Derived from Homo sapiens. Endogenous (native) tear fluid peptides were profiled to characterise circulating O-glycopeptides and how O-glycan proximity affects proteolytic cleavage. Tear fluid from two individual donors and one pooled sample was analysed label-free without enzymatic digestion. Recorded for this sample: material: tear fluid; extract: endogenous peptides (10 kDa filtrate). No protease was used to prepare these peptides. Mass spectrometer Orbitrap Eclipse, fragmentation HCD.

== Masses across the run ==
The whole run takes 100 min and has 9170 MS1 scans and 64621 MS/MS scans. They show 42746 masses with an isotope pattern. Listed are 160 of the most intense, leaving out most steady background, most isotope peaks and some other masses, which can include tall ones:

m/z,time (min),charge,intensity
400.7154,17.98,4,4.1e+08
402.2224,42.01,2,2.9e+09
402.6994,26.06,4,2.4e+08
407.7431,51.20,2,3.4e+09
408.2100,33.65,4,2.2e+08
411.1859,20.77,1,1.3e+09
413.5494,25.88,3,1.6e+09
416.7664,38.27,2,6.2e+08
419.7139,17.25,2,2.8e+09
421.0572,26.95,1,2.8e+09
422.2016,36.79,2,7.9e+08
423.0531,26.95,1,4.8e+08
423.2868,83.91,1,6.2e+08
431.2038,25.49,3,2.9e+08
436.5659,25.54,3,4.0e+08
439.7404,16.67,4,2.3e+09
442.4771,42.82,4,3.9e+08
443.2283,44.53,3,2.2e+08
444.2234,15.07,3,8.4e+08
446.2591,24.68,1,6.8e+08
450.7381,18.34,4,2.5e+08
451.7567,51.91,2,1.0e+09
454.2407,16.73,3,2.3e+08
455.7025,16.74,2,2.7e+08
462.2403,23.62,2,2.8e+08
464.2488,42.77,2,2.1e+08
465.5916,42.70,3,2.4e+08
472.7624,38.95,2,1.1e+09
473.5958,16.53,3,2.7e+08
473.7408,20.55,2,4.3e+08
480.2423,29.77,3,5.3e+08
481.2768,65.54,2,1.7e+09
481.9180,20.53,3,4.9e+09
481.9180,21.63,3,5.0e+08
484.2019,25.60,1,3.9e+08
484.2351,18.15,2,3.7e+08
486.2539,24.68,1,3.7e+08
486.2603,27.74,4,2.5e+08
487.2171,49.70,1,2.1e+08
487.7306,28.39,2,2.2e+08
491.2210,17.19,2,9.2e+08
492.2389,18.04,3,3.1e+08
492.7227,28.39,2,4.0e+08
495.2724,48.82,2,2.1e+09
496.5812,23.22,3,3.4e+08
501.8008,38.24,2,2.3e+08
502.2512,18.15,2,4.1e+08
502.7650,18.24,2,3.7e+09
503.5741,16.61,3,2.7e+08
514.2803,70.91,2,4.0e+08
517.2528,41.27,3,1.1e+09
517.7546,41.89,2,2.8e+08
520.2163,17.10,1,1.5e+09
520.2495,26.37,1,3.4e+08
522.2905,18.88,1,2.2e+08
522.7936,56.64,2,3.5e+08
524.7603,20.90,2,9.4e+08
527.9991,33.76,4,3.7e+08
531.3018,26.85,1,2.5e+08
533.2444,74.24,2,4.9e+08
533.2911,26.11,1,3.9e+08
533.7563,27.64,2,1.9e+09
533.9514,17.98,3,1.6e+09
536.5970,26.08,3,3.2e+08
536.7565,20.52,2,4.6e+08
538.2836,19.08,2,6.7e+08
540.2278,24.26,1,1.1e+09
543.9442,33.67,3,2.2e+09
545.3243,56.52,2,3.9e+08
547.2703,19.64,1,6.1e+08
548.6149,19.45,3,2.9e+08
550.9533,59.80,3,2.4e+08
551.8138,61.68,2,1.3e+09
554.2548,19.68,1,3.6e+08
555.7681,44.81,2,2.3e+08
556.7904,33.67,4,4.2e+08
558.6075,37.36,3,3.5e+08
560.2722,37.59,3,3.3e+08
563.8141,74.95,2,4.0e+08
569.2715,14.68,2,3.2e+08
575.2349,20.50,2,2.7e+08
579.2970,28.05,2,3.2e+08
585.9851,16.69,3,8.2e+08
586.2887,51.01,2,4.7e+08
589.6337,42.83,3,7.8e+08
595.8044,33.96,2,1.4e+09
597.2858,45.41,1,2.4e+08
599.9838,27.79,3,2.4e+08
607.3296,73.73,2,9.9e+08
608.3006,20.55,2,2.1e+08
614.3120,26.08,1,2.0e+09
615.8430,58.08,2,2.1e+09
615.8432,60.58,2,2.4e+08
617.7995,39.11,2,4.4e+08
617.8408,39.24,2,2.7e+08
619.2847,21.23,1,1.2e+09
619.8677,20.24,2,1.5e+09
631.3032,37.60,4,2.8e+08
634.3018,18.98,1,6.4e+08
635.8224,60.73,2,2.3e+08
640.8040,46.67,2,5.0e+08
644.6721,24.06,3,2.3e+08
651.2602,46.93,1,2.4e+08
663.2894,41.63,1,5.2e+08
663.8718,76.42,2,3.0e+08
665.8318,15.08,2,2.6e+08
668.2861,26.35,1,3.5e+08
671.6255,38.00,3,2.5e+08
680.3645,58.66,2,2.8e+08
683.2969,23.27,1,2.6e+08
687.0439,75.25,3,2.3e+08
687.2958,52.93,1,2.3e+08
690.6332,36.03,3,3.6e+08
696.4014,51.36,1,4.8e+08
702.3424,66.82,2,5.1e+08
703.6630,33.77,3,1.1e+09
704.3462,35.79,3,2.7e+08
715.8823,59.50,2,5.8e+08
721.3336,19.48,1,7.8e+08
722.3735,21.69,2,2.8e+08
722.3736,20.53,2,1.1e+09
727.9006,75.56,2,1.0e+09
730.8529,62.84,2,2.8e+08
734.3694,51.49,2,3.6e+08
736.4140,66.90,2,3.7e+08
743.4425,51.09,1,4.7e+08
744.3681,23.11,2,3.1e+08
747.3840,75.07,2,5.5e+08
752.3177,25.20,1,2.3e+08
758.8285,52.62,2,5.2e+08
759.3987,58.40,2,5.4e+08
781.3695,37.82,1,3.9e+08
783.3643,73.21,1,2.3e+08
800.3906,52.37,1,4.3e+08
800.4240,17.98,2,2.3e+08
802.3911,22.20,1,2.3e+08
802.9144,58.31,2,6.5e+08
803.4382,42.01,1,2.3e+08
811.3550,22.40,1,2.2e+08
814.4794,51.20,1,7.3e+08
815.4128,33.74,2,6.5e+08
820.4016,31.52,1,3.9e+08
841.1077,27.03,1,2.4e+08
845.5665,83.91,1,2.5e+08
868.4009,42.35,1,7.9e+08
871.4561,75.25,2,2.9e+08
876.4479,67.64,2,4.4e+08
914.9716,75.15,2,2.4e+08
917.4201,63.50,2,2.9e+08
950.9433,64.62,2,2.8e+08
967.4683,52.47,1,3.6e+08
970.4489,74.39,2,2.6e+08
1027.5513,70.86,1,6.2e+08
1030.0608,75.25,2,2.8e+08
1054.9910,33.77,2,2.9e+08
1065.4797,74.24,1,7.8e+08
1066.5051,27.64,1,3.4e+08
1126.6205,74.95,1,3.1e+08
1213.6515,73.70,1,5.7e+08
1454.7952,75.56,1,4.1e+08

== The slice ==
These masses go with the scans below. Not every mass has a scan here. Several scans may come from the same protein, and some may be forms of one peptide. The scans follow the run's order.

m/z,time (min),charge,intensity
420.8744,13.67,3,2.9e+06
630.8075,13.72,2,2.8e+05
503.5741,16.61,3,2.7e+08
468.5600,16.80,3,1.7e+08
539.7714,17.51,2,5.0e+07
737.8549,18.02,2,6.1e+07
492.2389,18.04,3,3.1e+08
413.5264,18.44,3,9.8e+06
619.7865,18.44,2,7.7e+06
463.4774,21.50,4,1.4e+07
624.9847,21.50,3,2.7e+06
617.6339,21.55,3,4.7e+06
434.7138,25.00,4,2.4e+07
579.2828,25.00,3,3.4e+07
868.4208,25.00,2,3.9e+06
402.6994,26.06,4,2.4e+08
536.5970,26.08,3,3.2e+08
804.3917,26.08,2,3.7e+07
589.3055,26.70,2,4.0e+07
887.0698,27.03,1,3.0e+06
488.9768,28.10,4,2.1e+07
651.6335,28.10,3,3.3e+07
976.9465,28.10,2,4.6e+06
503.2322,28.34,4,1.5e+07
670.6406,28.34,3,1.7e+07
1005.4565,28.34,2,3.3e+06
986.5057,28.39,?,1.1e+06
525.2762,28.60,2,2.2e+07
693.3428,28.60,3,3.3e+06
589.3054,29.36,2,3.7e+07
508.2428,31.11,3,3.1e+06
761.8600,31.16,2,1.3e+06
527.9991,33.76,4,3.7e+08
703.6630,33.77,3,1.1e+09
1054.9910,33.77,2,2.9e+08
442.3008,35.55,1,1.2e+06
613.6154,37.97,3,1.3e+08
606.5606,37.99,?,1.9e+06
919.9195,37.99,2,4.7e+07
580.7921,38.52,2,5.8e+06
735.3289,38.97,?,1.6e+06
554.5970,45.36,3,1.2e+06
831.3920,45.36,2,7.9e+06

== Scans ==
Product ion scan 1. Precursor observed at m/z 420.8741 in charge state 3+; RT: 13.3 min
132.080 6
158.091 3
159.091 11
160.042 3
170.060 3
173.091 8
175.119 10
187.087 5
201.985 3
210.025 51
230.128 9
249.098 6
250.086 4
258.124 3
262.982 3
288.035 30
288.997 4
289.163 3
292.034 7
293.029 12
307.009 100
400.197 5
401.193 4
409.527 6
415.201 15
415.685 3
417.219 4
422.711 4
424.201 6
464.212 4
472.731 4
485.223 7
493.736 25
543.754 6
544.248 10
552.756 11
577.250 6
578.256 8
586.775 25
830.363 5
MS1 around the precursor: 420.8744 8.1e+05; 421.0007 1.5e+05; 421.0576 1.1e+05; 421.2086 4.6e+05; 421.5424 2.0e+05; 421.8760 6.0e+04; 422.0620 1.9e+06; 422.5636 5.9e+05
Top hit: AWRNRC[Carbamidomethyl]QNR
Posterior probability: 99%
Competing matches: none found
Source protein: Lysozyme C (LYZ, P61626)
Fragment matches: 158.09 y1-NH3, 159.09 immonium W, 175.12 y1, 230.13 a2, 258.12 b2, 289.16 y2, 400.20 y3-NH3, 415.20 precursor-NH3+++, 415.69 y6-NH3++, 417.22 y3, 424.20 y6++, 493.74 y7-NH3++, 543.75 b8++, 577.25 y4, 586.78 y8-NH3++, 830.36 y6-NH3

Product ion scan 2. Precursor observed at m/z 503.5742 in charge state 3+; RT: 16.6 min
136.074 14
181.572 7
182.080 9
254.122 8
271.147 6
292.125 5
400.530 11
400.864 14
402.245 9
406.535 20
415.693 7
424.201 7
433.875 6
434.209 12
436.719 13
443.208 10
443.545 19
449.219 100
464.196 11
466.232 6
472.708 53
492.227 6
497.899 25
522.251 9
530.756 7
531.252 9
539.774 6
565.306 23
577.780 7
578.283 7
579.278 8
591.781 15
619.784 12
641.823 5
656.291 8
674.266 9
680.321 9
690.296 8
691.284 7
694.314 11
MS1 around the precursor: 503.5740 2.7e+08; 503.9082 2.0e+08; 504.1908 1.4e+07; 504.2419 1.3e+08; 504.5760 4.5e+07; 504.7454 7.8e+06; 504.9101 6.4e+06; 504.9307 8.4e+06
Top hit: NRC[Carbamidomethyl]QNRDVRQY
Posterior probability: 99%
Competing matches: none found
Source protein: Lysozyme C (LYZ, P61626)
Fragment matches: 136.07 immonium Y, 182.08 y1, 254.12 b2-NH3, 271.15 b2, 292.13 y2-H2O, 449.22 y3-NH3, 464.20 b7-NH3++, 466.23 y3, 472.71 b7++, 497.90 precursor-NH3+++, 522.25 b8++, 530.76 y8-H2O++, 531.25 y8-NH3++, 539.77 y8++, 565.31 y4, 591.78 b9-NH3++, 619.78 y9++, 680.32 y5

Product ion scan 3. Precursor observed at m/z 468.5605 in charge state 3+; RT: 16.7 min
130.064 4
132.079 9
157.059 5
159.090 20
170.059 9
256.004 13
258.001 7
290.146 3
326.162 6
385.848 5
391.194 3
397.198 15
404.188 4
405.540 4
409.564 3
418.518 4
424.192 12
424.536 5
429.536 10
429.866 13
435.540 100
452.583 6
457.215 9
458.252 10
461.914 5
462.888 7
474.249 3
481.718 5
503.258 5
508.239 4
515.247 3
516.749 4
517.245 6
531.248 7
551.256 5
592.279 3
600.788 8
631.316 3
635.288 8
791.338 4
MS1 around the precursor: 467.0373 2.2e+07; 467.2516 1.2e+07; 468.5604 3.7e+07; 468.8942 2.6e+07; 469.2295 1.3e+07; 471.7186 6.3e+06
Top hit: WRNRC[Carbamidomethyl]QNRDV
Posterior probability: 99%
Competing matches: none found
Source protein: Lysozyme C (LYZ, P61626)
Fragment matches: 159.09 immonium W, 326.16 b2-NH3, 462.89 precursor-NH3+++, 503.26 y4, 508.24 b7++, 531.25 y8++, 600.79 y9-NH3++, 631.32 y5, 635.29 b9-NH3++, 791.34 y6

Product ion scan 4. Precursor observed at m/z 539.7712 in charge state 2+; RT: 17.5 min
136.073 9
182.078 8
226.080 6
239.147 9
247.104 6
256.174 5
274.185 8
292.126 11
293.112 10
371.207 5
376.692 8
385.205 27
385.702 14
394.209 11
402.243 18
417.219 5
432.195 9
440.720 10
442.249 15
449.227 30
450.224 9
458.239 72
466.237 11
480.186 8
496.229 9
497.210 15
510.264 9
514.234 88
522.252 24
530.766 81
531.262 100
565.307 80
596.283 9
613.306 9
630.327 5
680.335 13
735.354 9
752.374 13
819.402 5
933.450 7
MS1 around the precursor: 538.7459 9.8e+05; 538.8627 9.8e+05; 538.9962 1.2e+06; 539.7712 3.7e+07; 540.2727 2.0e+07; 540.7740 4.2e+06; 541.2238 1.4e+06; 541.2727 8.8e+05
Relative to scan 2, this peptide measures about 430.17 Da lighter. Shared peaks include scan 2's y1, y3, y4 and y5.
Top hit: QNRDVRQY
Posterior probability: 99%
Competing matches: none found
Source protein: Lysozyme C (LYZ, P61626)
Fragment matches: 136.07 immonium Y, 182.08 y1, 226.08 b2-NH3, 256.17 internal-VR, 292.13 y2-H2O, 293.11 y2-NH3, 376.69 b6-NH3++, 385.21 b6++, 440.72 b7-NH3++, 466.24 y3, 496.23 b4-H2O, 497.21 b4-NH3, 514.23 b4, 530.77 precursor-H2O++, 531.26 precursor-NH3++, 565.31 y4, 596.28 b5-NH3, 613.31 b5, 680.34 y5, 752.37 b6-NH3, 819.40 y6-NH3, 933.45 y7-NH3

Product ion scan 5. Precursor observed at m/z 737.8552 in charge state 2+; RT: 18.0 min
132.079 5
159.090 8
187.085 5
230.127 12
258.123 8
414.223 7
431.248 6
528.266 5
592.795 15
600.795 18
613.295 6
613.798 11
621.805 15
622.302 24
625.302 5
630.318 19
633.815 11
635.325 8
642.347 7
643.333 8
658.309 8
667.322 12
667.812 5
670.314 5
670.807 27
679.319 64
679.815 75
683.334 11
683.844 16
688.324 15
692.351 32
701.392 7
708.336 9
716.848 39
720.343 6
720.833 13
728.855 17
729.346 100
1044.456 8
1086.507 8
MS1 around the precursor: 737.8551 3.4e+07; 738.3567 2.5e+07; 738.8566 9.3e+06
Top hit: AWRNRC[Carbamidomethyl]QNRDV
Posterior probability: 99%
Competing matches: none found
Source protein: Lysozyme C (LYZ, P61626)
Fragment matches: 159.09 immonium W, 230.13 a2, 258.12 b2, 414.22 b3, 528.27 b4, 600.80 y9-NH3++, 613.30 y5-H2O, 621.81 b9++, 670.31 b10-H2O++, 670.81 b10-NH3++, 679.32 b10++, 679.82 b10++ isotope, 728.86 precursor-H2O++, 729.35 precursor-NH3++, 1044.46 y8-NH3, 1086.51 b8

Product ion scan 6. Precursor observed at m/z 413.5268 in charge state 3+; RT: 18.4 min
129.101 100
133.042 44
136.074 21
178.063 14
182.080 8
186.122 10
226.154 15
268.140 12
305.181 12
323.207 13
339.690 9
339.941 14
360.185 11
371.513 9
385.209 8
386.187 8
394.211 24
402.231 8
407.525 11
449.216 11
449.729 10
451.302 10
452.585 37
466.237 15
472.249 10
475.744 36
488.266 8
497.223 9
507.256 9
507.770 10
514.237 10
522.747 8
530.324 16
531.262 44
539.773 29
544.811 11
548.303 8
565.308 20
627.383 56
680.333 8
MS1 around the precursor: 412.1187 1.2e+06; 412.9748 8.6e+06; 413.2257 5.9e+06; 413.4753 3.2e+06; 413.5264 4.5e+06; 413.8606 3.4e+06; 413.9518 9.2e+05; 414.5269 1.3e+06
Relative to scan 4, the neutral mass is about 160.03 Da heavier. Recurring here: scan 4's y1, y3, y4 and y5.
Top hit: C[Carbamidomethyl]QNRDVRQY
Posterior probability: 99%
Competing matches: none found
Source protein: Lysozyme C (LYZ, P61626)
Fragment matches: 133.04 a1, 136.07 immonium Y, 182.08 y1, 407.53 precursor-H2O+++, 449.22 y3-NH3, 466.24 y3, 475.74 y7++, 514.24 internal-QNRD, 531.26 y8-NH3++, 539.77 y8++, 565.31 y4, 680.33 y5
Another precursor seems to contribute: SGKSFKAGVC[Carbamidomethyl]PPKKSA [z=4] - 305.18 y3, 360.19 b4, 507.26 b5, 530.32 y5, 627.38 y6

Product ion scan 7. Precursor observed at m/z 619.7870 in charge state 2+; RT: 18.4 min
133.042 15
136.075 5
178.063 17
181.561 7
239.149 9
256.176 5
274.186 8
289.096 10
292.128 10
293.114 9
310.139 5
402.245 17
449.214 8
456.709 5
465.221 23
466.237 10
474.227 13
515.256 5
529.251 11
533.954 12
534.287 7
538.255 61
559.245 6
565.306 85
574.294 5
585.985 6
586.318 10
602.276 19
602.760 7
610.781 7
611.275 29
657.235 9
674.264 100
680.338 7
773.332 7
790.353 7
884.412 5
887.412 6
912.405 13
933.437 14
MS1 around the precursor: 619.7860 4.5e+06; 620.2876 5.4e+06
The same neutral mass as scan 6, at another charge and at about the same time. Recurring here: that scan's y3, y4 and y5.
Top hit: C[Carbamidomethyl]QNRDVRQY
Posterior probability: 98%
Competing matches: none found
Source protein: Lysozyme C (LYZ, P61626)
Fragment matches: 133.04 a1, 136.08 immonium Y, 256.18 internal-VR, 289.10 b2, 292.13 y2-H2O, 293.11 y2-NH3, 310.14 y2, 449.21 y3-NH3, 456.71 b7-NH3++, 465.22 b7++, 466.24 y3, 529.25 b8++, 559.25 b4, 565.31 y4, 610.78 precursor-H2O++, 611.28 precursor-NH3++, 657.24 b5-NH3, 674.26 b5, 680.34 y5, 773.33 b6, 912.41 b7-NH3, 933.44 y7-NH3

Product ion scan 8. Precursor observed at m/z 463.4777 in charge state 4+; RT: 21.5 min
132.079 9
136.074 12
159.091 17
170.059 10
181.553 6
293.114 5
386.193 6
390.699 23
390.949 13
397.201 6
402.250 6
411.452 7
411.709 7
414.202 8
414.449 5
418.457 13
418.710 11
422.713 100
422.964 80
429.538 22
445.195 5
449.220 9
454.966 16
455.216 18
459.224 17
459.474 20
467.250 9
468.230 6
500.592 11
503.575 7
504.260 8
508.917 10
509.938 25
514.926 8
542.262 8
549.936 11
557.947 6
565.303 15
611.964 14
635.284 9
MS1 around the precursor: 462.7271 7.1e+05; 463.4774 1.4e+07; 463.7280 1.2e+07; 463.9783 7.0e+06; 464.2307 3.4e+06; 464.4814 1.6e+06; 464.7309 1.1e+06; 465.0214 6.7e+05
Top hit: WRNRC[Carbamidomethyl]QNRDVRQY
Posterior probability: 60%
Competing matches: none found
Source protein: Lysozyme C (LYZ, P61626), if the peptide is right
Fragment matches: 136.07 immonium Y, 159.09 immonium W, 293.11 y2-NH3, 429.54 b9+++, 449.22 y3-NH3, 459.22 precursor-NH3++++, 459.47 precursor-NH3++++ isotope, 503.58 y11+++, 565.30 y4, 635.28 b9-NH3++

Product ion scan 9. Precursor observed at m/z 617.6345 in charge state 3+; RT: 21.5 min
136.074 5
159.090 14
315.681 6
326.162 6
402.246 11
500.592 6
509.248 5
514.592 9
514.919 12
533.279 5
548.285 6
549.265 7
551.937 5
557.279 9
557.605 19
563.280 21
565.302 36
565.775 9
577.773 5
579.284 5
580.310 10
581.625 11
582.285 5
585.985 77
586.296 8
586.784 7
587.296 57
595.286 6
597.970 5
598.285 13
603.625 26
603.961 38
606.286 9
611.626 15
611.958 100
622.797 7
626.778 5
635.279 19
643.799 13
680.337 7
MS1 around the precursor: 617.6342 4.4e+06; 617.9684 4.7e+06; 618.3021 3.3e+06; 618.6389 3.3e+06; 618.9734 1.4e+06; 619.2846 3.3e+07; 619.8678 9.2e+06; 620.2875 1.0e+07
Compared with scan 2, the neutral mass is about 342.18 Da heavier. Shared peaks include scan 2's y4 and y5. Shifted by that mass, divided by the ion's charge: scan 2's b7++ to 643.80 (b9++ here).
Top hit: WRNRC[Carbamidomethyl]QNRDVRQY
Posterior probability: 60%
Competing matches: none found
Source protein: Lysozyme C (LYZ, P61626), if the peptide is right
Fragment matches: 136.07 immonium Y, 159.09 immonium W, 326.16 b2-NH3, 548.29 y4-NH3, 565.30 y4, 577.77 b8-NH3++, 586.30 b8++, 611.63 precursor-H2O+++, 611.96 precursor-NH3+++, 635.28 b9-NH3++, 643.80 b9++, 680.34 y5

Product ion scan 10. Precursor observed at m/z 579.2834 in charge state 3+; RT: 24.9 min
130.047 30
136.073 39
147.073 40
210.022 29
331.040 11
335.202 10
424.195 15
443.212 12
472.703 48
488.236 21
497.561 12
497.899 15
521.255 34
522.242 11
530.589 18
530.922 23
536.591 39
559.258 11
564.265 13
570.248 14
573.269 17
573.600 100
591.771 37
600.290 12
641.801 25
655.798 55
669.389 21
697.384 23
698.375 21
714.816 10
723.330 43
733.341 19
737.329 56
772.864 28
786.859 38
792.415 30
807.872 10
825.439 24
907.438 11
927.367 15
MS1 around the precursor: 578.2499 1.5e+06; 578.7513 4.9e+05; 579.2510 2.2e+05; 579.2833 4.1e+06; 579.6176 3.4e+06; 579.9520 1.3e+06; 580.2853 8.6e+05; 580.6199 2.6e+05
Relative to scan 2, the neutral mass is about 227.13 Da heavier. Shared peaks include that scan's b7++ and b8++. Moved by the same mass, divided by the ion's charge: that scan's y9++ to 733.34 (y11++ here).
Top hit: NRC[Carbamidomethyl]QNRDVRQYVQ
Posterior probability: 90%
Competing matches: none found
Source protein: Lysozyme C (LYZ, P61626)
Fragment matches: 136.07 immonium Y, 472.70 b7++, 522.24 b8++, 573.60 precursor-NH3+++, 591.77 b9-NH3++, 600.29 b9++, 655.80 b10-NH3++, 733.34 y11++, 737.33 b11-NH3++, 927.37 b7-NH3

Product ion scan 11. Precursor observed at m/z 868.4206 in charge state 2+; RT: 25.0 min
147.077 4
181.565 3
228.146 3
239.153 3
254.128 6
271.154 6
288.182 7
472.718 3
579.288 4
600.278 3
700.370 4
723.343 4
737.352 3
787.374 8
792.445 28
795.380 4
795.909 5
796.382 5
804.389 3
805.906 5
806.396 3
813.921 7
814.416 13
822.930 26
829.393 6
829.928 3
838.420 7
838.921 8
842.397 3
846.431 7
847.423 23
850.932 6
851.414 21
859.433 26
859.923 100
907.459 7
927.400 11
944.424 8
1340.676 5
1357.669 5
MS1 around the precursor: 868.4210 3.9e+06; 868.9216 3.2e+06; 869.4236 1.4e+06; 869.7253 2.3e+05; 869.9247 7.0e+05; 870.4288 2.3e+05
Relative to scan 2, the neutral mass is about 227.13 Da heavier. Recurring here: scan 2's b2 and b7++. Moved by the same mass: scan 2's y4 to 792.45 (y6 here), y5 to 907.46 (y7 here).
Top hit: NRC[Carbamidomethyl]QNRDVRQYVQ
Posterior probability: 90%
Competing matches: none found
Source protein: Lysozyme C (LYZ, P61626)
Fragment matches: 147.08 y1, 254.13 b2-NH3, 271.15 b2, 472.72 b7++, 737.35 b11-NH3++, 792.45 y6, 829.39 b6, 859.43 precursor-H2O++, 859.92 precursor-NH3++, 907.46 y7, 927.40 b7-NH3, 944.42 b7

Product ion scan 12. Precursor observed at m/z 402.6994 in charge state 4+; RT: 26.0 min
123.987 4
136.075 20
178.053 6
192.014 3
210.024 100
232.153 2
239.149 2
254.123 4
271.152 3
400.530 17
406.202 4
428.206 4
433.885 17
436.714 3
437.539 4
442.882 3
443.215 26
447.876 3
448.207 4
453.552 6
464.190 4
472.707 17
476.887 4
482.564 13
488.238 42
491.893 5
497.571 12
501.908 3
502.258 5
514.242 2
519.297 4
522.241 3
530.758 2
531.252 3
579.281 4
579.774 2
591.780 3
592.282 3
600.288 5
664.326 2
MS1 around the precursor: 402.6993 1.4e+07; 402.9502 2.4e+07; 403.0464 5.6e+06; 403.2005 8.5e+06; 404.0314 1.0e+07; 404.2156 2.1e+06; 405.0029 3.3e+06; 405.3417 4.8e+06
Against scan 2, the neutral mass is about 99.07 Da heavier. Shared peaks include that scan's b2, b7++ and b8++.
Top hit: NRC[Carbamidomethyl]QNRDVRQYV
Posterior probability: 99%
Competing matches: none found
Source protein: Lysozyme C (LYZ, P61626)
Fragment matches: 136.08 immonium Y, 254.12 b2-NH3, 271.15 b2, 400.53 b9+++, 443.22 b10+++, 464.19 b7-NH3++, 472.71 b7++, 497.57 b11+++, 522.24 b8++, 591.78 b9-NH3++, 592.28 b9-NH3++ isotope, 600.29 b9++, 664.33 b10++

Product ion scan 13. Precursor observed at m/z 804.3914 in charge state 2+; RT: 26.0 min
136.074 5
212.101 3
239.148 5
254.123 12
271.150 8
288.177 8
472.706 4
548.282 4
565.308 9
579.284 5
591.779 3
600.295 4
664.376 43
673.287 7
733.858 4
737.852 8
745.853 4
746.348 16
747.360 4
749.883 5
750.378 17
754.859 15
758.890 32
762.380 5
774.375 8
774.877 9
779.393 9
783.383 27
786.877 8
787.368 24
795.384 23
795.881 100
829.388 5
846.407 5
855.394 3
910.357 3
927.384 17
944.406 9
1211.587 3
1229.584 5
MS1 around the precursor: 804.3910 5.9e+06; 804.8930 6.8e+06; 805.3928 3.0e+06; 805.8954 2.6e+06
The same neutral mass as scan 12, in a different charge state and at about the same time. The peaks in common include scan 12's b2, b7++ and b9++.
Top hit: NRC[Carbamidomethyl]QNRDVRQYV
Posterior probability: 99%
Competing matches: none found
Source protein: Lysozyme C (LYZ, P61626)
Fragment matches: 136.07 immonium Y, 254.12 b2-NH3, 271.15 b2, 472.71 b7++, 548.28 y4-NH3, 565.31 y4, 591.78 b9-NH3++, 600.30 b9++, 664.38 y5, 673.29 b5, 745.85 b11++, 747.36 y11++, 762.38 y6-NH3, 779.39 y6, 795.38 precursor-H2O++, 795.88 precursor-NH3++, 829.39 b6, 927.38 b7-NH3, 944.41 b7

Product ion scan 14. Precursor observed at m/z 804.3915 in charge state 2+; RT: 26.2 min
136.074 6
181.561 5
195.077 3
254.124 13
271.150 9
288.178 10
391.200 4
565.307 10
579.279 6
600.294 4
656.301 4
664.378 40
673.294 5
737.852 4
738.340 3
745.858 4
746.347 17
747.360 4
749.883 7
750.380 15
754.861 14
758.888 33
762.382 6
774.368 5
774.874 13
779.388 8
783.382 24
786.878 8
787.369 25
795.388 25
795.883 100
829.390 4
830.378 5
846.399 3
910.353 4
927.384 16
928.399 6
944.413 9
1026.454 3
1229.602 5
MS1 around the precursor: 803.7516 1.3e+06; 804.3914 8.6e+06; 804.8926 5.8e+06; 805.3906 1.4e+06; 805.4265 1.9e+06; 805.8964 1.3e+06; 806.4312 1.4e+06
Same precursor as scan 13 and at about the same time. Shared peaks include scan 13's b5, b6, b7, b9++, b11++, y4, y5 and y11++.
Top hit: NRC[Carbamidomethyl]QNRDVRQYV
Posterior probability: 99%
Competing matches: none found
Source protein: Lysozyme C (LYZ, P61626)
Fragment matches: 136.07 immonium Y, 254.12 b2-NH3, 271.15 b2, 391.20 y3-H2O, 565.31 y4, 600.29 b9++, 664.38 y5, 673.29 b5, 745.86 b11++, 747.36 y11++, 762.38 y6-NH3, 795.39 precursor-H2O++, 795.88 precursor-NH3++, 829.39 b6, 927.38 b7-NH3, 944.41 b7, 1026.45 b8-NH3

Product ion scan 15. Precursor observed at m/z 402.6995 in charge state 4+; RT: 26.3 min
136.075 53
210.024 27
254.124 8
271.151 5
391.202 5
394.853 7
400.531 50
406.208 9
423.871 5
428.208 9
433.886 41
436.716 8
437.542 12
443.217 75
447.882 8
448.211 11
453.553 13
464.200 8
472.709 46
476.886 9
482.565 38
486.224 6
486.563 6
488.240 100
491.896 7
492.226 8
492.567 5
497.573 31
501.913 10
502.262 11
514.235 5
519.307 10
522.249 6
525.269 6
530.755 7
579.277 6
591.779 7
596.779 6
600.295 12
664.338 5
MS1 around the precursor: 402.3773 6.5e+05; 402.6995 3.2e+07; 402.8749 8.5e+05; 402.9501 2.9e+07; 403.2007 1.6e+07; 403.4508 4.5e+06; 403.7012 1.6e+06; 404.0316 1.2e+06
Same precursor as scan 12 and at about the same time. Recurring here: scan 12's b2, b7++, b9++, b9+++, b10+++ and b11+++.
Top hit: NRC[Carbamidomethyl]QNRDVRQYV
Posterior probability: 99%
Competing matches: none found
Source protein: Lysozyme C (LYZ, P61626)
Fragment matches: 136.08 immonium Y, 254.12 b2-NH3, 271.15 b2, 400.53 b9+++, 443.22 b10+++, 464.20 b7-NH3++, 472.71 b7++, 497.57 b11+++, 514.24 internal-QNRD, 591.78 b9-NH3++, 600.30 b9++

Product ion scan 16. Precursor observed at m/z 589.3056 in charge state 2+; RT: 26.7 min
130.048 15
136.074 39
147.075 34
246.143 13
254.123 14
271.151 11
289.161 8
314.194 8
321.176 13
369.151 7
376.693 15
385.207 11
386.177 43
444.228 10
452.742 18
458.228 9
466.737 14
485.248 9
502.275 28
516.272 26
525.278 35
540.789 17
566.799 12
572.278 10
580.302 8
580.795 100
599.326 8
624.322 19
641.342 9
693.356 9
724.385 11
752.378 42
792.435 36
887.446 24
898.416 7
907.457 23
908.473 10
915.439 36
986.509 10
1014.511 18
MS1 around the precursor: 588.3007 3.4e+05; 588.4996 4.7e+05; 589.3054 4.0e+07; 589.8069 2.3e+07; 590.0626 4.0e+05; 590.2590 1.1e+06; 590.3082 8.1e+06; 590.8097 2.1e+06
Against scan 11, the neutral mass is about 558.23 Da lighter. Shared peaks include scan 11's b2, y1, y6 and y7.
Top hit: NRDVRQYVQ
Posterior probability: 99%
Competing matches: none found
Source protein: Lysozyme C (LYZ, P61626)
Fragment matches: 130.05 y1-NH3, 136.07 immonium Y, 147.08 y1, 246.14 y2, 254.12 b2-NH3, 271.15 b2, 321.18 b5++, 369.15 b3-NH3, 376.69 b6-NH3++, 385.21 b6++, 386.18 b3, 458.23 b7-NH3++, 466.74 b7++, 485.25 b4, 516.27 b8++, 580.30 precursor-H2O++, 580.80 precursor-NH3++, 624.32 b5-NH3, 641.34 b5, 693.36 y5, 752.38 b6-NH3, 792.44 y6, 907.46 y7, 915.44 b7-NH3, 1014.51 b8-NH3

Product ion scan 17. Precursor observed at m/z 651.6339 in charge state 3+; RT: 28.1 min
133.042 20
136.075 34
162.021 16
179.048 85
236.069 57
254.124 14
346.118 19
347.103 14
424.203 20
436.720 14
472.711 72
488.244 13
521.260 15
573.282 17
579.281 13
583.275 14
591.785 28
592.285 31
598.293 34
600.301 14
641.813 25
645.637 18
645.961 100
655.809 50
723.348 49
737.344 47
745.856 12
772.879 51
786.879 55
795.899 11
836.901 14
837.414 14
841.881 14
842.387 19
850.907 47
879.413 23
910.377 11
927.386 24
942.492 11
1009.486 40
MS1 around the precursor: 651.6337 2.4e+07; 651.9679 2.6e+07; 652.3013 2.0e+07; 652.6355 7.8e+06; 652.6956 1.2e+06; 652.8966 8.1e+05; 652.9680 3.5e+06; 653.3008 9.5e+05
Compared with scan 10, the neutral mass is about 217.05 Da heavier. Recurring here: that scan's b7++ and b9++. Shifted by that mass, divided by the ion's charge: that scan's y11++ to 841.88 (y13++ here).
Top hit: NRC[Carbamidomethyl]QNRDVRQYVQGC[Carbamidomethyl]
Posterior probability: 90%
Competing matches: none found
Source protein: Lysozyme C (LYZ, P61626)
Fragment matches: 133.04 immonium C(cam), 136.08 immonium Y, 179.05 y1, 236.07 y2, 254.12 b2-NH3, 346.12 y3-H2O, 347.10 y3-NH3, 472.71 b7++, 591.79 b9-NH3++, 592.29 b9-NH3++ isotope, 600.30 b9++, 645.64 precursor-H2O+++, 645.96 precursor-NH3+++, 655.81 b10-NH3++, 737.34 b11-NH3++, 745.86 b11++, 786.88 b12-NH3++, 841.88 y13++, 842.39 y13++ isotope, 850.91 b13-NH3++, 879.41 b14-NH3++, 927.39 b7-NH3, 1009.49 y8

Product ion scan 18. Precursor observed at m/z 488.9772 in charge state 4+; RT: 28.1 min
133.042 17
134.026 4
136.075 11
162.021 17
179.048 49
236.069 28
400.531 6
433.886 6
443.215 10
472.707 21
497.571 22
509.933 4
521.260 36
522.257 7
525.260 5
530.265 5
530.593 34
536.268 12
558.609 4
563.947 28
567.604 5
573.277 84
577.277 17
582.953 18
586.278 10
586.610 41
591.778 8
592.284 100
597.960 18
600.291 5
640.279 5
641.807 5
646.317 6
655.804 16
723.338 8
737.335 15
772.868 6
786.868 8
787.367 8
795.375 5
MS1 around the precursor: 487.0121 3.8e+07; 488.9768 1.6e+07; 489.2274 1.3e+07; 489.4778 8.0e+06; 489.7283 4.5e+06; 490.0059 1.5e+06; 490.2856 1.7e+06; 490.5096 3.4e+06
The same neutral mass as scan 17, in a different charge state and at about the same time. The peaks in common include scan 17's b7++, b9++, y1 and y2.
Top hit: NRC[Carbamidomethyl]QNRDVRQYVQGC[Carbamidomethyl]
Posterior probability: 99%
Competing matches: none found
Source protein: Lysozyme C (LYZ, P61626)
Fragment matches: 133.04 immonium C(cam), 136.08 immonium Y, 179.05 y1, 236.07 y2, 400.53 b9+++, 443.22 b10+++, 472.71 b7++, 497.57 b11+++, 530.59 b12+++, 573.28 b13+++, 591.78 b9-NH3++, 592.28 b14+++, 600.29 b9++, 655.80 b10-NH3++, 737.34 b11-NH3++, 786.87 b12-NH3++, 787.37 b12-NH3++ isotope

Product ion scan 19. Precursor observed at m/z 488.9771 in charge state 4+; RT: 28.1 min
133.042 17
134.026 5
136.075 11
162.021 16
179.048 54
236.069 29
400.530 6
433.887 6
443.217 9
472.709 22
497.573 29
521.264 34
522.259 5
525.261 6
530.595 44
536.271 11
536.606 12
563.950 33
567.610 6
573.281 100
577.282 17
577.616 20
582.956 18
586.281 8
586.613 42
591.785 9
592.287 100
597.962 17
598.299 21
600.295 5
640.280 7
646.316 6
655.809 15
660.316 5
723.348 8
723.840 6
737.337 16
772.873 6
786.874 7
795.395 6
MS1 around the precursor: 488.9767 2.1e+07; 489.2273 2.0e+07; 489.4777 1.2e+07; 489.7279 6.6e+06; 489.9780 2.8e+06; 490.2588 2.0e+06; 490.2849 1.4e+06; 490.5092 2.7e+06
The same precursor as scan 18 and at about the same time. Shared peaks include that scan's b9+++, b10+++, b11+++, b12+++, b13+++, b14+++, y1 and y2.
Top hit: NRC[Carbamidomethyl]QNRDVRQYVQGC[Carbamidomethyl]
Posterior probability: 99%
Competing matches: none found
Source protein: Lysozyme C (LYZ, P61626)
Fragment matches: 133.04 immonium C(cam), 136.08 immonium Y, 179.05 y1, 236.07 y2, 400.53 b9+++, 443.22 b10+++, 472.71 b7++, 497.57 b11+++, 530.60 b12+++, 573.28 b13+++, 591.79 b9-NH3++, 592.29 b14+++, 600.30 b9++, 655.81 b10-NH3++, 737.34 b11-NH3++, 786.87 b12-NH3++, 795.40 b12++

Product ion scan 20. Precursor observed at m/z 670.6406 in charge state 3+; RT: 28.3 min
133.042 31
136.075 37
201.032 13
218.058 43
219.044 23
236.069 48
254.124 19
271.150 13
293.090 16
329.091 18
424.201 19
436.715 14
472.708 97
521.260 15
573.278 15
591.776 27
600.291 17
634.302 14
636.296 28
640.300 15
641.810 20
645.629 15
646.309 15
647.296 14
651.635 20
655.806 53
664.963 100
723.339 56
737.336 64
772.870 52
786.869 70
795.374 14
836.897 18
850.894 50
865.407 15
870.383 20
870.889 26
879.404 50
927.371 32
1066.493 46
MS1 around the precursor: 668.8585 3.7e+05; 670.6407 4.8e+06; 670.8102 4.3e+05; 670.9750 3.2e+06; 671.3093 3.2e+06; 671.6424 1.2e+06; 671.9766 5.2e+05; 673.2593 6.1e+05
Against scan 17, this peptide measures about 57.02 Da heavier. Shared peaks include that scan's b7++ and b9++. Moved by the same mass, divided by the ion's charge: that scan's y1 to 236.07 (y2 here), y2 to 293.09 (y3 here), y8 to 1066.49 (y9 here), y13++ to 870.38 (y14++ here).
Top hit: NRC[Carbamidomethyl]QNRDVRQYVQGC[Carbamidomethyl]G
Posterior probability: 90%
Competing matches: none found
Source protein: Lysozyme C (LYZ, P61626)
Fragment matches: 133.04 immonium C(cam), 136.08 immonium Y, 218.06 y2-H2O, 236.07 y2, 254.12 b2-NH3, 271.15 b2, 293.09 y3, 472.71 b7++, 591.78 b9-NH3++, 600.29 b9++, 655.81 b10-NH3++, 664.96 precursor-NH3+++, 737.34 b11-NH3++, 786.87 b12-NH3++, 850.89 b13-NH3++, 870.38 y14++, 870.89 y14++ isotope, 879.40 b14-NH3++, 927.37 b7-NH3, 1066.49 y9

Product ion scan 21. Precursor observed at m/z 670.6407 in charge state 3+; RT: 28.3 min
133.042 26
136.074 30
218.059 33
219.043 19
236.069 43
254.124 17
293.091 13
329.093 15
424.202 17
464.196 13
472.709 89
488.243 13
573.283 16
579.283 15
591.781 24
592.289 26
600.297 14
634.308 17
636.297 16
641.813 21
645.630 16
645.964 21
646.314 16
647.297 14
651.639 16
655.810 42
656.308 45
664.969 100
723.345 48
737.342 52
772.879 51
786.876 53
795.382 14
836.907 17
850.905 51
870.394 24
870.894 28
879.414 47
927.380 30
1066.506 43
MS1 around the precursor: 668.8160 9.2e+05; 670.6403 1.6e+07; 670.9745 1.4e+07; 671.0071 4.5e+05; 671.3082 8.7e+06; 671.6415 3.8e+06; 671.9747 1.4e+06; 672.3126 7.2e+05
The same precursor as scan 20 and at about the same time. Shared peaks include scan 20's b7++, b9++, y2, y3, y9 and y14++.
Top hit: NRC[Carbamidomethyl]QNRDVRQYVQGC[Carbamidomethyl]G
Posterior probability: 90%
Competing matches: none found
Source protein: Lysozyme C (LYZ, P61626)
Fragment matches: 133.04 immonium C(cam), 136.07 immonium Y, 218.06 y2-H2O, 236.07 y2, 254.12 b2-NH3, 293.09 y3, 464.20 b7-NH3++, 472.71 b7++, 591.78 b9-NH3++, 600.30 b9++, 655.81 b10-NH3++, 656.31 b10-NH3++ isotope, 664.97 precursor-NH3+++, 737.34 b11-NH3++, 786.88 b12-NH3++, 795.38 b12++, 850.91 b13-NH3++, 870.39 y14++, 870.89 y14++ isotope, 879.41 b14-NH3++, 927.38 b7-NH3, 1066.51 y9

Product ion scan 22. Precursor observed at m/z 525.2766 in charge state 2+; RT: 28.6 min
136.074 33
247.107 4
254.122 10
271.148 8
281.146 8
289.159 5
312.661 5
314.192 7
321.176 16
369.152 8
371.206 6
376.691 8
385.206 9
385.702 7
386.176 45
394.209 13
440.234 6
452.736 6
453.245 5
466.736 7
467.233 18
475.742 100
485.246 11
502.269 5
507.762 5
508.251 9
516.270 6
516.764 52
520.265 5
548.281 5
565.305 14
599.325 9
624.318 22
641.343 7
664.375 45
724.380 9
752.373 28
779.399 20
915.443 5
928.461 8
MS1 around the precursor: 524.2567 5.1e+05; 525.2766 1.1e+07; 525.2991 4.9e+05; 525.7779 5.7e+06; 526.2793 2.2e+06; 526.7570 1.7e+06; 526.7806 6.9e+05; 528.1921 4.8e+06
Against scan 16, the neutral mass is about 128.06 Da lighter. Recurring here: that scan's b2, b3, b4, b5, b5++, b6++ and b7++. Moved by the same mass: that scan's y5 to 565.31 (y4 here), y6 to 664.38 (y5 here), y7 to 779.40 (y6 here).
Top hit: NRDVRQYV
Posterior probability: 99%
Competing matches: none found
Source protein: Lysozyme C (LYZ, P61626)
Fragment matches: 136.07 immonium Y, 254.12 b2-NH3, 271.15 b2, 281.15 y2, 312.66 b5-NH3++, 321.18 b5++, 369.15 b3-NH3, 376.69 b6-NH3++, 385.21 b6++, 386.18 b3, 466.74 b7++, 467.23 b4-H2O, 485.25 b4, 516.27 precursor-H2O++, 516.76 precursor-NH3++, 548.28 y4-NH3, 565.31 y4, 624.32 b5-NH3, 641.34 b5, 664.38 y5, 752.37 b6-NH3, 779.40 y6, 915.44 b7-NH3

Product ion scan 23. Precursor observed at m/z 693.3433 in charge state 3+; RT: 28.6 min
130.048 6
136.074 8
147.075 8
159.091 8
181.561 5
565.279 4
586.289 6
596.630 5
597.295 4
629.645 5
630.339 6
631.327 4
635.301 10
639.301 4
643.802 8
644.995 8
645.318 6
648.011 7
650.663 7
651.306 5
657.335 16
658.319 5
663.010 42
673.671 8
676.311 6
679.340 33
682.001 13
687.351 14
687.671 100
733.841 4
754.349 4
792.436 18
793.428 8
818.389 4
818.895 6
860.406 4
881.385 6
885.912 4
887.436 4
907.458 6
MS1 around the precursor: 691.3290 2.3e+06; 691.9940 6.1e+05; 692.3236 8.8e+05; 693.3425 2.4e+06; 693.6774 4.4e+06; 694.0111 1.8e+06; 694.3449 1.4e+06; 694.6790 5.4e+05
Against scan 11, the neutral mass is about 342.18 Da heavier. The peaks in common include that scan's y1, y6 and y7. Moved by the same mass, divided by the ion's charge: that scan's b7++ to 643.80 (b9++ here).
Top hit: WRNRC[Carbamidomethyl]QNRDVRQYVQ
Posterior probability: 60%
Competing matches: none found
Source protein: Lysozyme C (LYZ, P61626), if the peptide is right
Fragment matches: 130.05 y1-NH3, 136.07 immonium Y, 147.08 y1, 159.09 immonium W, 586.29 b8++, 643.80 b9++, 687.35 precursor-H2O+++, 687.67 precursor-NH3+++, 792.44 y6, 907.46 y7

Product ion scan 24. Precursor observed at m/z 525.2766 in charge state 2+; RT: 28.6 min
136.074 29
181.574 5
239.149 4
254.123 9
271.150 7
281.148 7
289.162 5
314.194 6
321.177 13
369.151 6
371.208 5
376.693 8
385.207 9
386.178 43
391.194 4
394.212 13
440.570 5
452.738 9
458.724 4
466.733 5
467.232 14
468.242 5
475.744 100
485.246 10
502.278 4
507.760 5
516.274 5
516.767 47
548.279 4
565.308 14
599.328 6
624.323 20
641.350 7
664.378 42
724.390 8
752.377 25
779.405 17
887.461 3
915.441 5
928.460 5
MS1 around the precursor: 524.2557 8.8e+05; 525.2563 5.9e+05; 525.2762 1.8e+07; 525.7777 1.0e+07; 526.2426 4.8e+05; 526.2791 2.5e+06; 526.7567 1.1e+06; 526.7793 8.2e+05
Same precursor as scan 22 and at about the same time. Recurring here: that scan's b5, b5++, b6++, b7++, y2, y4, y5 and y6.
Top hit: NRDVRQYV
Posterior probability: 99%
Competing matches: none found
Source protein: Lysozyme C (LYZ, P61626)
Fragment matches: 136.07 immonium Y, 254.12 b2-NH3, 271.15 b2, 281.15 y2, 321.18 b5++, 369.15 b3-NH3, 376.69 b6-NH3++, 385.21 b6++, 386.18 b3, 466.73 b7++, 467.23 b4-H2O, 485.25 b4, 516.27 precursor-H2O++, 516.77 precursor-NH3++, 548.28 y4-NH3, 565.31 y4, 624.32 b5-NH3, 641.35 b5, 664.38 y5, 752.38 b6-NH3, 779.41 y6, 915.44 b7-NH3

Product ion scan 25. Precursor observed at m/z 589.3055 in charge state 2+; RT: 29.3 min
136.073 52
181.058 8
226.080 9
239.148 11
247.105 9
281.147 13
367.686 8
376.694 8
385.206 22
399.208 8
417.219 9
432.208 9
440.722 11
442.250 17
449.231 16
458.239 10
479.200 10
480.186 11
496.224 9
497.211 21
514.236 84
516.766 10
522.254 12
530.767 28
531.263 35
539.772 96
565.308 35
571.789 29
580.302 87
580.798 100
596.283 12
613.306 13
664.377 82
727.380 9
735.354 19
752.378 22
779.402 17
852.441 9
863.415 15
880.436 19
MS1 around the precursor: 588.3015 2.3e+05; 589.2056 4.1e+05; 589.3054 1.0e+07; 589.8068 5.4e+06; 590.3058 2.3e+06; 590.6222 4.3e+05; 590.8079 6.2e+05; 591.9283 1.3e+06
Against scan 4, this peptide measures about 99.07 Da heavier. The peaks in common include scan 4's b4, b5 and b6++. Shifted by that mass: that scan's y1 to 281.15 (y2 here), y3 to 565.31 (y4 here), y4 to 664.38 (y5 here), y5 to 779.40 (y6 here).
Top hit: QNRDVRQYV
Posterior probability: 99%
Competing matches: none found
Source protein: Lysozyme C (LYZ, P61626)
Fragment matches: 136.07 immonium Y, 226.08 b2-NH3, 281.15 y2, 376.69 b6-NH3++, 385.21 b6++, 399.21 b3, 440.72 b7-NH3++, 449.23 b7++, 496.22 b4-H2O, 497.21 b4-NH3, 514.24 b4, 516.77 y8-NH3++, 522.25 b8-NH3++, 530.77 b8++, 565.31 y4, 580.30 precursor-H2O++, 580.80 precursor-NH3++, 596.28 b5-NH3, 613.31 b5, 664.38 y5, 752.38 b6-NH3, 779.40 y6, 880.44 b7-NH3

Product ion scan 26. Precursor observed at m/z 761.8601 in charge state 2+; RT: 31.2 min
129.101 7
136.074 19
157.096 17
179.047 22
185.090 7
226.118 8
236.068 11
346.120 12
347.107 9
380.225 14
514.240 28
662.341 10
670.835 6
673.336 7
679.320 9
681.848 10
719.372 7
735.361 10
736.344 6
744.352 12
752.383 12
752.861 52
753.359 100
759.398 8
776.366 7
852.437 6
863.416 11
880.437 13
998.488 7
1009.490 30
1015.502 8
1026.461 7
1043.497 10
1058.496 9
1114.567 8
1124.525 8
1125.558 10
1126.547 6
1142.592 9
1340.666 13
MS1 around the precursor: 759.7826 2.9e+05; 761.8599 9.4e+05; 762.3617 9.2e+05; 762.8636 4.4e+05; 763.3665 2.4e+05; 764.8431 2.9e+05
Relative to scan 25, this peptide measures about 345.11 Da heavier. The peaks in common include scan 25's b4. Moved by the same mass: that scan's y5 to 1009.49 (y8 here), y6 to 1124.53 (y9 here).
Top hit: QNRDVRQYVQGC[Carbamidomethyl]
Posterior probability: 90%
Competing matches: none found
Source protein: Lysozyme C (LYZ, P61626)
Fragment matches: 136.07 immonium Y, 179.05 y1, 236.07 y2, 346.12 y3-H2O, 347.11 y3-NH3, 514.24 b4, 752.38 b6-NH3, 752.86 precursor-H2O++, 753.36 precursor-NH3++, 880.44 b7-NH3, 1009.49 y8, 1043.50 b8-NH3, 1124.53 y9, 1142.59 b9-NH3

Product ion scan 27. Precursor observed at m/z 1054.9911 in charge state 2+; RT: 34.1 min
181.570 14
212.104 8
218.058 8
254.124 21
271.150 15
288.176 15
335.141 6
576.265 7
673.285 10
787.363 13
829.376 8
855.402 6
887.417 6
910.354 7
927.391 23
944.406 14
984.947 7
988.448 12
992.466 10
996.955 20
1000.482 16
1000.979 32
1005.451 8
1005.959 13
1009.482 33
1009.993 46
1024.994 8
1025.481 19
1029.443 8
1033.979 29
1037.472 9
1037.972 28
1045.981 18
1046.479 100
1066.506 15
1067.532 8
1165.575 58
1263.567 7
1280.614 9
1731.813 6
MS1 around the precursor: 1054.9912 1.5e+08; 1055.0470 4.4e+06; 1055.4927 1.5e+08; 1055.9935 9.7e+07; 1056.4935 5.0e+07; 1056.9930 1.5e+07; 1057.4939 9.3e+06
Relative to scan 20, the neutral mass is about 99.07 Da heavier. Recurring here: scan 20's b2. Shifted by that mass: scan 20's y2 to 335.14 (y3 here), y9 to 1165.58 (y10 here).
Top hit: NRC[Carbamidomethyl]QNRDVRQYVQGC[Carbamidomethyl]GV
Posterior probability: 90%
Competing matches: none found
Source protein: Lysozyme C (LYZ, P61626)
Fragment matches: 218.06 internal-GC[Carbamidomethyl], 254.12 b2-NH3, 271.15 b2, 335.14 y3, 673.29 b5, 829.38 b6, 927.39 b7-NH3, 944.41 b7, 1025.48 b8-H2O, 1045.98 precursor-H2O++, 1046.48 precursor-NH3++, 1066.51 y9, 1165.58 y10, 1263.57 y11-NH3, 1280.61 y11

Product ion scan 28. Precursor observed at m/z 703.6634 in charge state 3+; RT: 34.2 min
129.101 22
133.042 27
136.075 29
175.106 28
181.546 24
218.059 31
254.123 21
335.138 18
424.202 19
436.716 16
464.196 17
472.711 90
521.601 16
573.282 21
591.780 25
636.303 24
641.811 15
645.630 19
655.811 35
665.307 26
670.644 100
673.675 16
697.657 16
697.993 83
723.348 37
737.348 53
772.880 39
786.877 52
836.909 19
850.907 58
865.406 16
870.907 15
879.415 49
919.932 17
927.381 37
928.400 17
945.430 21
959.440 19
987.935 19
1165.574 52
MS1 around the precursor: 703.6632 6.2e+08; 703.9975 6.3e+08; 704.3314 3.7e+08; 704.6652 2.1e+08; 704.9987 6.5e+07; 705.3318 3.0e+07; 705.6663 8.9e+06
Relative to scan 21, the neutral mass is about 99.07 Da heavier. Shared peaks include scan 21's b7++. Shifted by that mass, divided by the ion's charge: that scan's y2 to 335.14 (y3 here), y9 to 1165.57 (y10 here), y14++ to 919.93 (y15++ here).
Top hit: NRC[Carbamidomethyl]QNRDVRQYVQGC[Carbamidomethyl]GV
Posterior probability: 90%
Competing matches: none found
Source protein: Lysozyme C (LYZ, P61626)
Fragment matches: 133.04 immonium C(cam), 136.08 immonium Y, 175.11 y2, 218.06 internal-GC[Carbamidomethyl], 254.12 b2-NH3, 335.14 y3, 464.20 b7-NH3++, 472.71 b7++, 591.78 b9-NH3++, 655.81 b10-NH3++, 697.66 precursor-H2O+++, 697.99 precursor-NH3+++, 737.35 b11-NH3++, 786.88 b12-NH3++, 850.91 b13-NH3++, 879.42 b14-NH3++, 919.93 y15++, 927.38 b7-NH3, 959.44 b15-NH3++, 987.94 b16-NH3++, 1165.57 y10

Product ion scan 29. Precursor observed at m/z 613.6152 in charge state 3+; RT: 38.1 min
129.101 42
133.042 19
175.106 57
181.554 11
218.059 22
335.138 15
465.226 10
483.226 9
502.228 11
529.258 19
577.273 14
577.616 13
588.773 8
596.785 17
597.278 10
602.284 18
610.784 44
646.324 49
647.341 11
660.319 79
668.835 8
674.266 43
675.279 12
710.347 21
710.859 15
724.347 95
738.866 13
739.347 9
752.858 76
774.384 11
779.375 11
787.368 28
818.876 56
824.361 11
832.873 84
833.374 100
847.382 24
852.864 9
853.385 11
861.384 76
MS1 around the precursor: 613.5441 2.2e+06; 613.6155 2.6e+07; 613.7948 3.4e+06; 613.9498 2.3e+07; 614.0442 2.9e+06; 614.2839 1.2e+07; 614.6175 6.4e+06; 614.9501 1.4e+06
Top hit: C[Carbamidomethyl]QNRDVRQYVQGC[Carbamidomethyl]GV
Posterior probability: 99%
Competing matches: none found
Source protein: Lysozyme C (LYZ, P61626)
Fragment matches: 133.04 a1, 175.11 y2, 218.06 internal-GC[Carbamidomethyl], 335.14 y3, 465.23 b7++, 610.78 b9++, 660.32 b10++, 674.27 b5, 710.35 y12-NH3++, 724.35 b11++, 752.86 b12++, 824.36 b13-NH3++, 832.87 b13++, 833.37 b13++ isotope, 852.86 b14-NH3++, 861.38 b14++

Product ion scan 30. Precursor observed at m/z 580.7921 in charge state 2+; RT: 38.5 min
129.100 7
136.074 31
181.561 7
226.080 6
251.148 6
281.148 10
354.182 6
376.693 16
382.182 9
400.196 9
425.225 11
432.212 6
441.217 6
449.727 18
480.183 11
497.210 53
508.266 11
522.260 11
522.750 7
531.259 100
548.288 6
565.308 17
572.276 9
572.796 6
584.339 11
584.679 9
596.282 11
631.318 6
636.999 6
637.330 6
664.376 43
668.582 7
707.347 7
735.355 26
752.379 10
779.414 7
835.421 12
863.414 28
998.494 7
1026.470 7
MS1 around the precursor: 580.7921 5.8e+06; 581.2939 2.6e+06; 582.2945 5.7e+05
Against scan 25, the neutral mass is about 17.03 Da lighter. Recurring here: scan 25's y2, y4 and y5. Shifted by that mass, divided by the ion's charge: that scan's b3 to 382.18, b4 to 497.21, b5 to 596.28, b6++ to 376.69.
Top hit: [Gln->pyro-Glu]-QNRDVRQYV
Posterior probability: 99%
Competing matches: none found
Source protein: Lysozyme C (LYZ, P61626)
Fragment matches: 136.07 immonium Y, 226.08 b2, 281.15 y2, 376.69 b6++, 382.18 b3, 432.21 b7-NH3++, 480.18 b4-NH3, 497.21 b4, 565.31 y4, 572.28 precursor-NH3++, 596.28 b5, 664.38 y5, 735.36 b6-NH3, 752.38 b6, 863.41 b7-NH3, 1026.47 b8-NH3

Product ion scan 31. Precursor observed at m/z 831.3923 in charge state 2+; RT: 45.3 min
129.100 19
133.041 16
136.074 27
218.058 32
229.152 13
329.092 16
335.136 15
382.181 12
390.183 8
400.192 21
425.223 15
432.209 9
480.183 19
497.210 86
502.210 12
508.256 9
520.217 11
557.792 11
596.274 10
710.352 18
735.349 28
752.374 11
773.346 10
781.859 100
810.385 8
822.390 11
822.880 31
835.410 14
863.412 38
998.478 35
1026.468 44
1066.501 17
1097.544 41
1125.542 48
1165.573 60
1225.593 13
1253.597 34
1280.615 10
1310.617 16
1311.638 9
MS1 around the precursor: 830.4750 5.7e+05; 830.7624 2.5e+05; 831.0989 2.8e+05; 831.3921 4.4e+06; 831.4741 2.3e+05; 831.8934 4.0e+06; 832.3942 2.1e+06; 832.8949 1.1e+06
Relative to scan 30, the neutral mass is about 501.20 Da heavier. Shared peaks include scan 30's b3, b4, b5 and b6. Moved by the same mass: scan 30's y4 to 1066.50 (y9 here), y5 to 1165.57 (y10 here).
Top hit: [Gln->pyro-Glu]-QNRDVRQYVQGC[Carbamidomethyl]GV
Posterior probability: 90%
Competing matches: none found
Source protein: Lysozyme C (LYZ, P61626)
Fragment matches: 133.04 immonium C(cam), 136.07 immonium Y, 218.06 internal-GC[Carbamidomethyl], 335.14 y3, 382.18 b3, 432.21 b7-NH3++, 480.18 b4-NH3, 497.21 b4, 520.22 y5, 596.27 b5, 735.35 b6-NH3, 752.37 b6, 822.39 precursor-H2O++, 822.88 precursor-NH3++, 863.41 b7-NH3, 1026.47 b8-NH3, 1066.50 y9, 1125.54 b9-NH3, 1165.57 y10, 1253.60 b10-NH3, 1310.62 b11-NH3

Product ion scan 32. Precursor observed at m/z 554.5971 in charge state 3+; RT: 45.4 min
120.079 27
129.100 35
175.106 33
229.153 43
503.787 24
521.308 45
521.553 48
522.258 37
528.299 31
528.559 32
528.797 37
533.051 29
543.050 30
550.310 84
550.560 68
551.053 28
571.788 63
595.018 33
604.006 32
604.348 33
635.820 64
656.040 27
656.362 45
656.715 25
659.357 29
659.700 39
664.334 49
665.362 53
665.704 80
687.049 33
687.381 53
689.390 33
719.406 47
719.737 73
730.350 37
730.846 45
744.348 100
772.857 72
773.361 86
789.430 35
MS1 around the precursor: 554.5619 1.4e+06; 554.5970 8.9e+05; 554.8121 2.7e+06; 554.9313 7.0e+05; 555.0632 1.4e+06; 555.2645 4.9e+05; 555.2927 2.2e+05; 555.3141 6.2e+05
Compared with scan 29, the neutral mass is about 177.05 Da lighter. The peaks in common include scan 29's y2. Moved by the same mass, divided by the ion's charge: that scan's b9++ to 522.26 (b8++ here), b10++ to 571.79 (b9++ here), b11++ to 635.82 (b10++ here), b12++ to 664.33 (b11++ here), b13++ to 744.35 (b12++ here).
Top hit: [Gln->pyro-Glu]-QNRDVRQYVQGC[Carbamidomethyl]GV
Posterior probability: 90%
Competing matches: none found
Source protein: Lysozyme C (LYZ, P61626)
Fragment matches: 175.11 y2, 522.26 b8++, 571.79 b9++, 635.82 b10++, 664.33 b11++, 744.35 b12++, 772.86 b13++, 773.36 b13++ isotope

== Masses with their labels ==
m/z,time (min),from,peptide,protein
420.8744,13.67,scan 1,AWRNRC[Carbamidomethyl]QNR,LYZ
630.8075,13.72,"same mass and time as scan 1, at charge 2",AWRNRC[Carbamidomethyl]QNR,LYZ
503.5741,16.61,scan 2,NRC[Carbamidomethyl]QNRDVRQY,LYZ
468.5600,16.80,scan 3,WRNRC[Carbamidomethyl]QNRDV,LYZ
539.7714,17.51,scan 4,QNRDVRQY,LYZ
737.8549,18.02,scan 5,AWRNRC[Carbamidomethyl]QNRDV,LYZ
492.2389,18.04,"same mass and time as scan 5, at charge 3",AWRNRC[Carbamidomethyl]QNRDV,LYZ
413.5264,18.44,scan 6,C[Carbamidomethyl]QNRDVRQY,LYZ
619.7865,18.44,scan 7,C[Carbamidomethyl]QNRDVRQY,LYZ
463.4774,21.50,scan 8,WRNRC[Carbamidomethyl]QNRDVRQY (uncertain),"LYZ, if the peptide is right"
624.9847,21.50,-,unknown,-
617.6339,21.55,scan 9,WRNRC[Carbamidomethyl]QNRDVRQY (uncertain),"LYZ, if the peptide is right"
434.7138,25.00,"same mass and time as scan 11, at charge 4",NRC[Carbamidomethyl]QNRDVRQYVQ,LYZ
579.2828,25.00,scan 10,NRC[Carbamidomethyl]QNRDVRQYVQ,LYZ
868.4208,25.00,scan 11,NRC[Carbamidomethyl]QNRDVRQYVQ,LYZ
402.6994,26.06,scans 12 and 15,NRC[Carbamidomethyl]QNRDVRQYV,LYZ
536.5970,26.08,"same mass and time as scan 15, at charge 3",NRC[Carbamidomethyl]QNRDVRQYV,LYZ
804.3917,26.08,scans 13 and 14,NRC[Carbamidomethyl]QNRDVRQYV,LYZ
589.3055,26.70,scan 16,NRDVRQYVQ,LYZ
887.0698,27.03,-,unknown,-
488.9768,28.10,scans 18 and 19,NRC[Carbamidomethyl]QNRDVRQYVQGC[Carbamidomethyl],LYZ
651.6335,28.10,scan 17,NRC[Carbamidomethyl]QNRDVRQYVQGC[Carbamidomethyl],LYZ
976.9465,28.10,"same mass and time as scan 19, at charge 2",NRC[Carbamidomethyl]QNRDVRQYVQGC[Carbamidomethyl],LYZ
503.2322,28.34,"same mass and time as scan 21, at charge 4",NRC[Carbamidomethyl]QNRDVRQYVQGC[Carbamidomethyl]G,LYZ
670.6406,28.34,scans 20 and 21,NRC[Carbamidomethyl]QNRDVRQYVQGC[Carbamidomethyl]G,LYZ
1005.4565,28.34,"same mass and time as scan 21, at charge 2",NRC[Carbamidomethyl]QNRDVRQYVQGC[Carbamidomethyl]G,LYZ
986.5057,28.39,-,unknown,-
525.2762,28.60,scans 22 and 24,NRDVRQYV,LYZ
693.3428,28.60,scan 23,WRNRC[Carbamidomethyl]QNRDVRQYVQ (uncertain),"LYZ, if the peptide is right"
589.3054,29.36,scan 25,QNRDVRQYV,LYZ
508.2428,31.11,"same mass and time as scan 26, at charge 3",QNRDVRQYVQGC[Carbamidomethyl],LYZ
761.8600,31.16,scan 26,QNRDVRQYVQGC[Carbamidomethyl],LYZ
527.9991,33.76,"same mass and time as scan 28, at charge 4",NRC[Carbamidomethyl]QNRDVRQYVQGC[Carbamidomethyl]GV,LYZ
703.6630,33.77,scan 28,NRC[Carbamidomethyl]QNRDVRQYVQGC[Carbamidomethyl]GV,LYZ
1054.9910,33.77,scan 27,NRC[Carbamidomethyl]QNRDVRQYVQGC[Carbamidomethyl]GV,LYZ
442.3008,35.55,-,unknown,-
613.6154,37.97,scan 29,C[Carbamidomethyl]QNRDVRQYVQGC[Carbamidomethyl]GV,LYZ
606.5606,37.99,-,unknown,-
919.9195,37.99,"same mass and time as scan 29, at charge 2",C[Carbamidomethyl]QNRDVRQYVQGC[Carbamidomethyl]GV,LYZ
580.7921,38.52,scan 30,[Gln->pyro-Glu]-QNRDVRQYV,LYZ
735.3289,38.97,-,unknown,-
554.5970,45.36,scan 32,[Gln->pyro-Glu]-QNRDVRQYVQGC[Carbamidomethyl]GV,LYZ
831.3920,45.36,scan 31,[Gln->pyro-Glu]-QNRDVRQYVQGC[Carbamidomethyl]GV,LYZ

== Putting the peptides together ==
- Scans 1, 2, 3, 4, 5, 6, 7, 10, 11, 12, 13, 14, 15, 16, 17, 18, 19, 20, 21, 22, 24, 25, 26, 27, 28, 29, 30, 31 and 32: 17 peptides of Lysozyme C (LYZ, P61626). These scans cover residues 129-148 of its 148 residues. Scans 8, 9 and 23 may belong here too.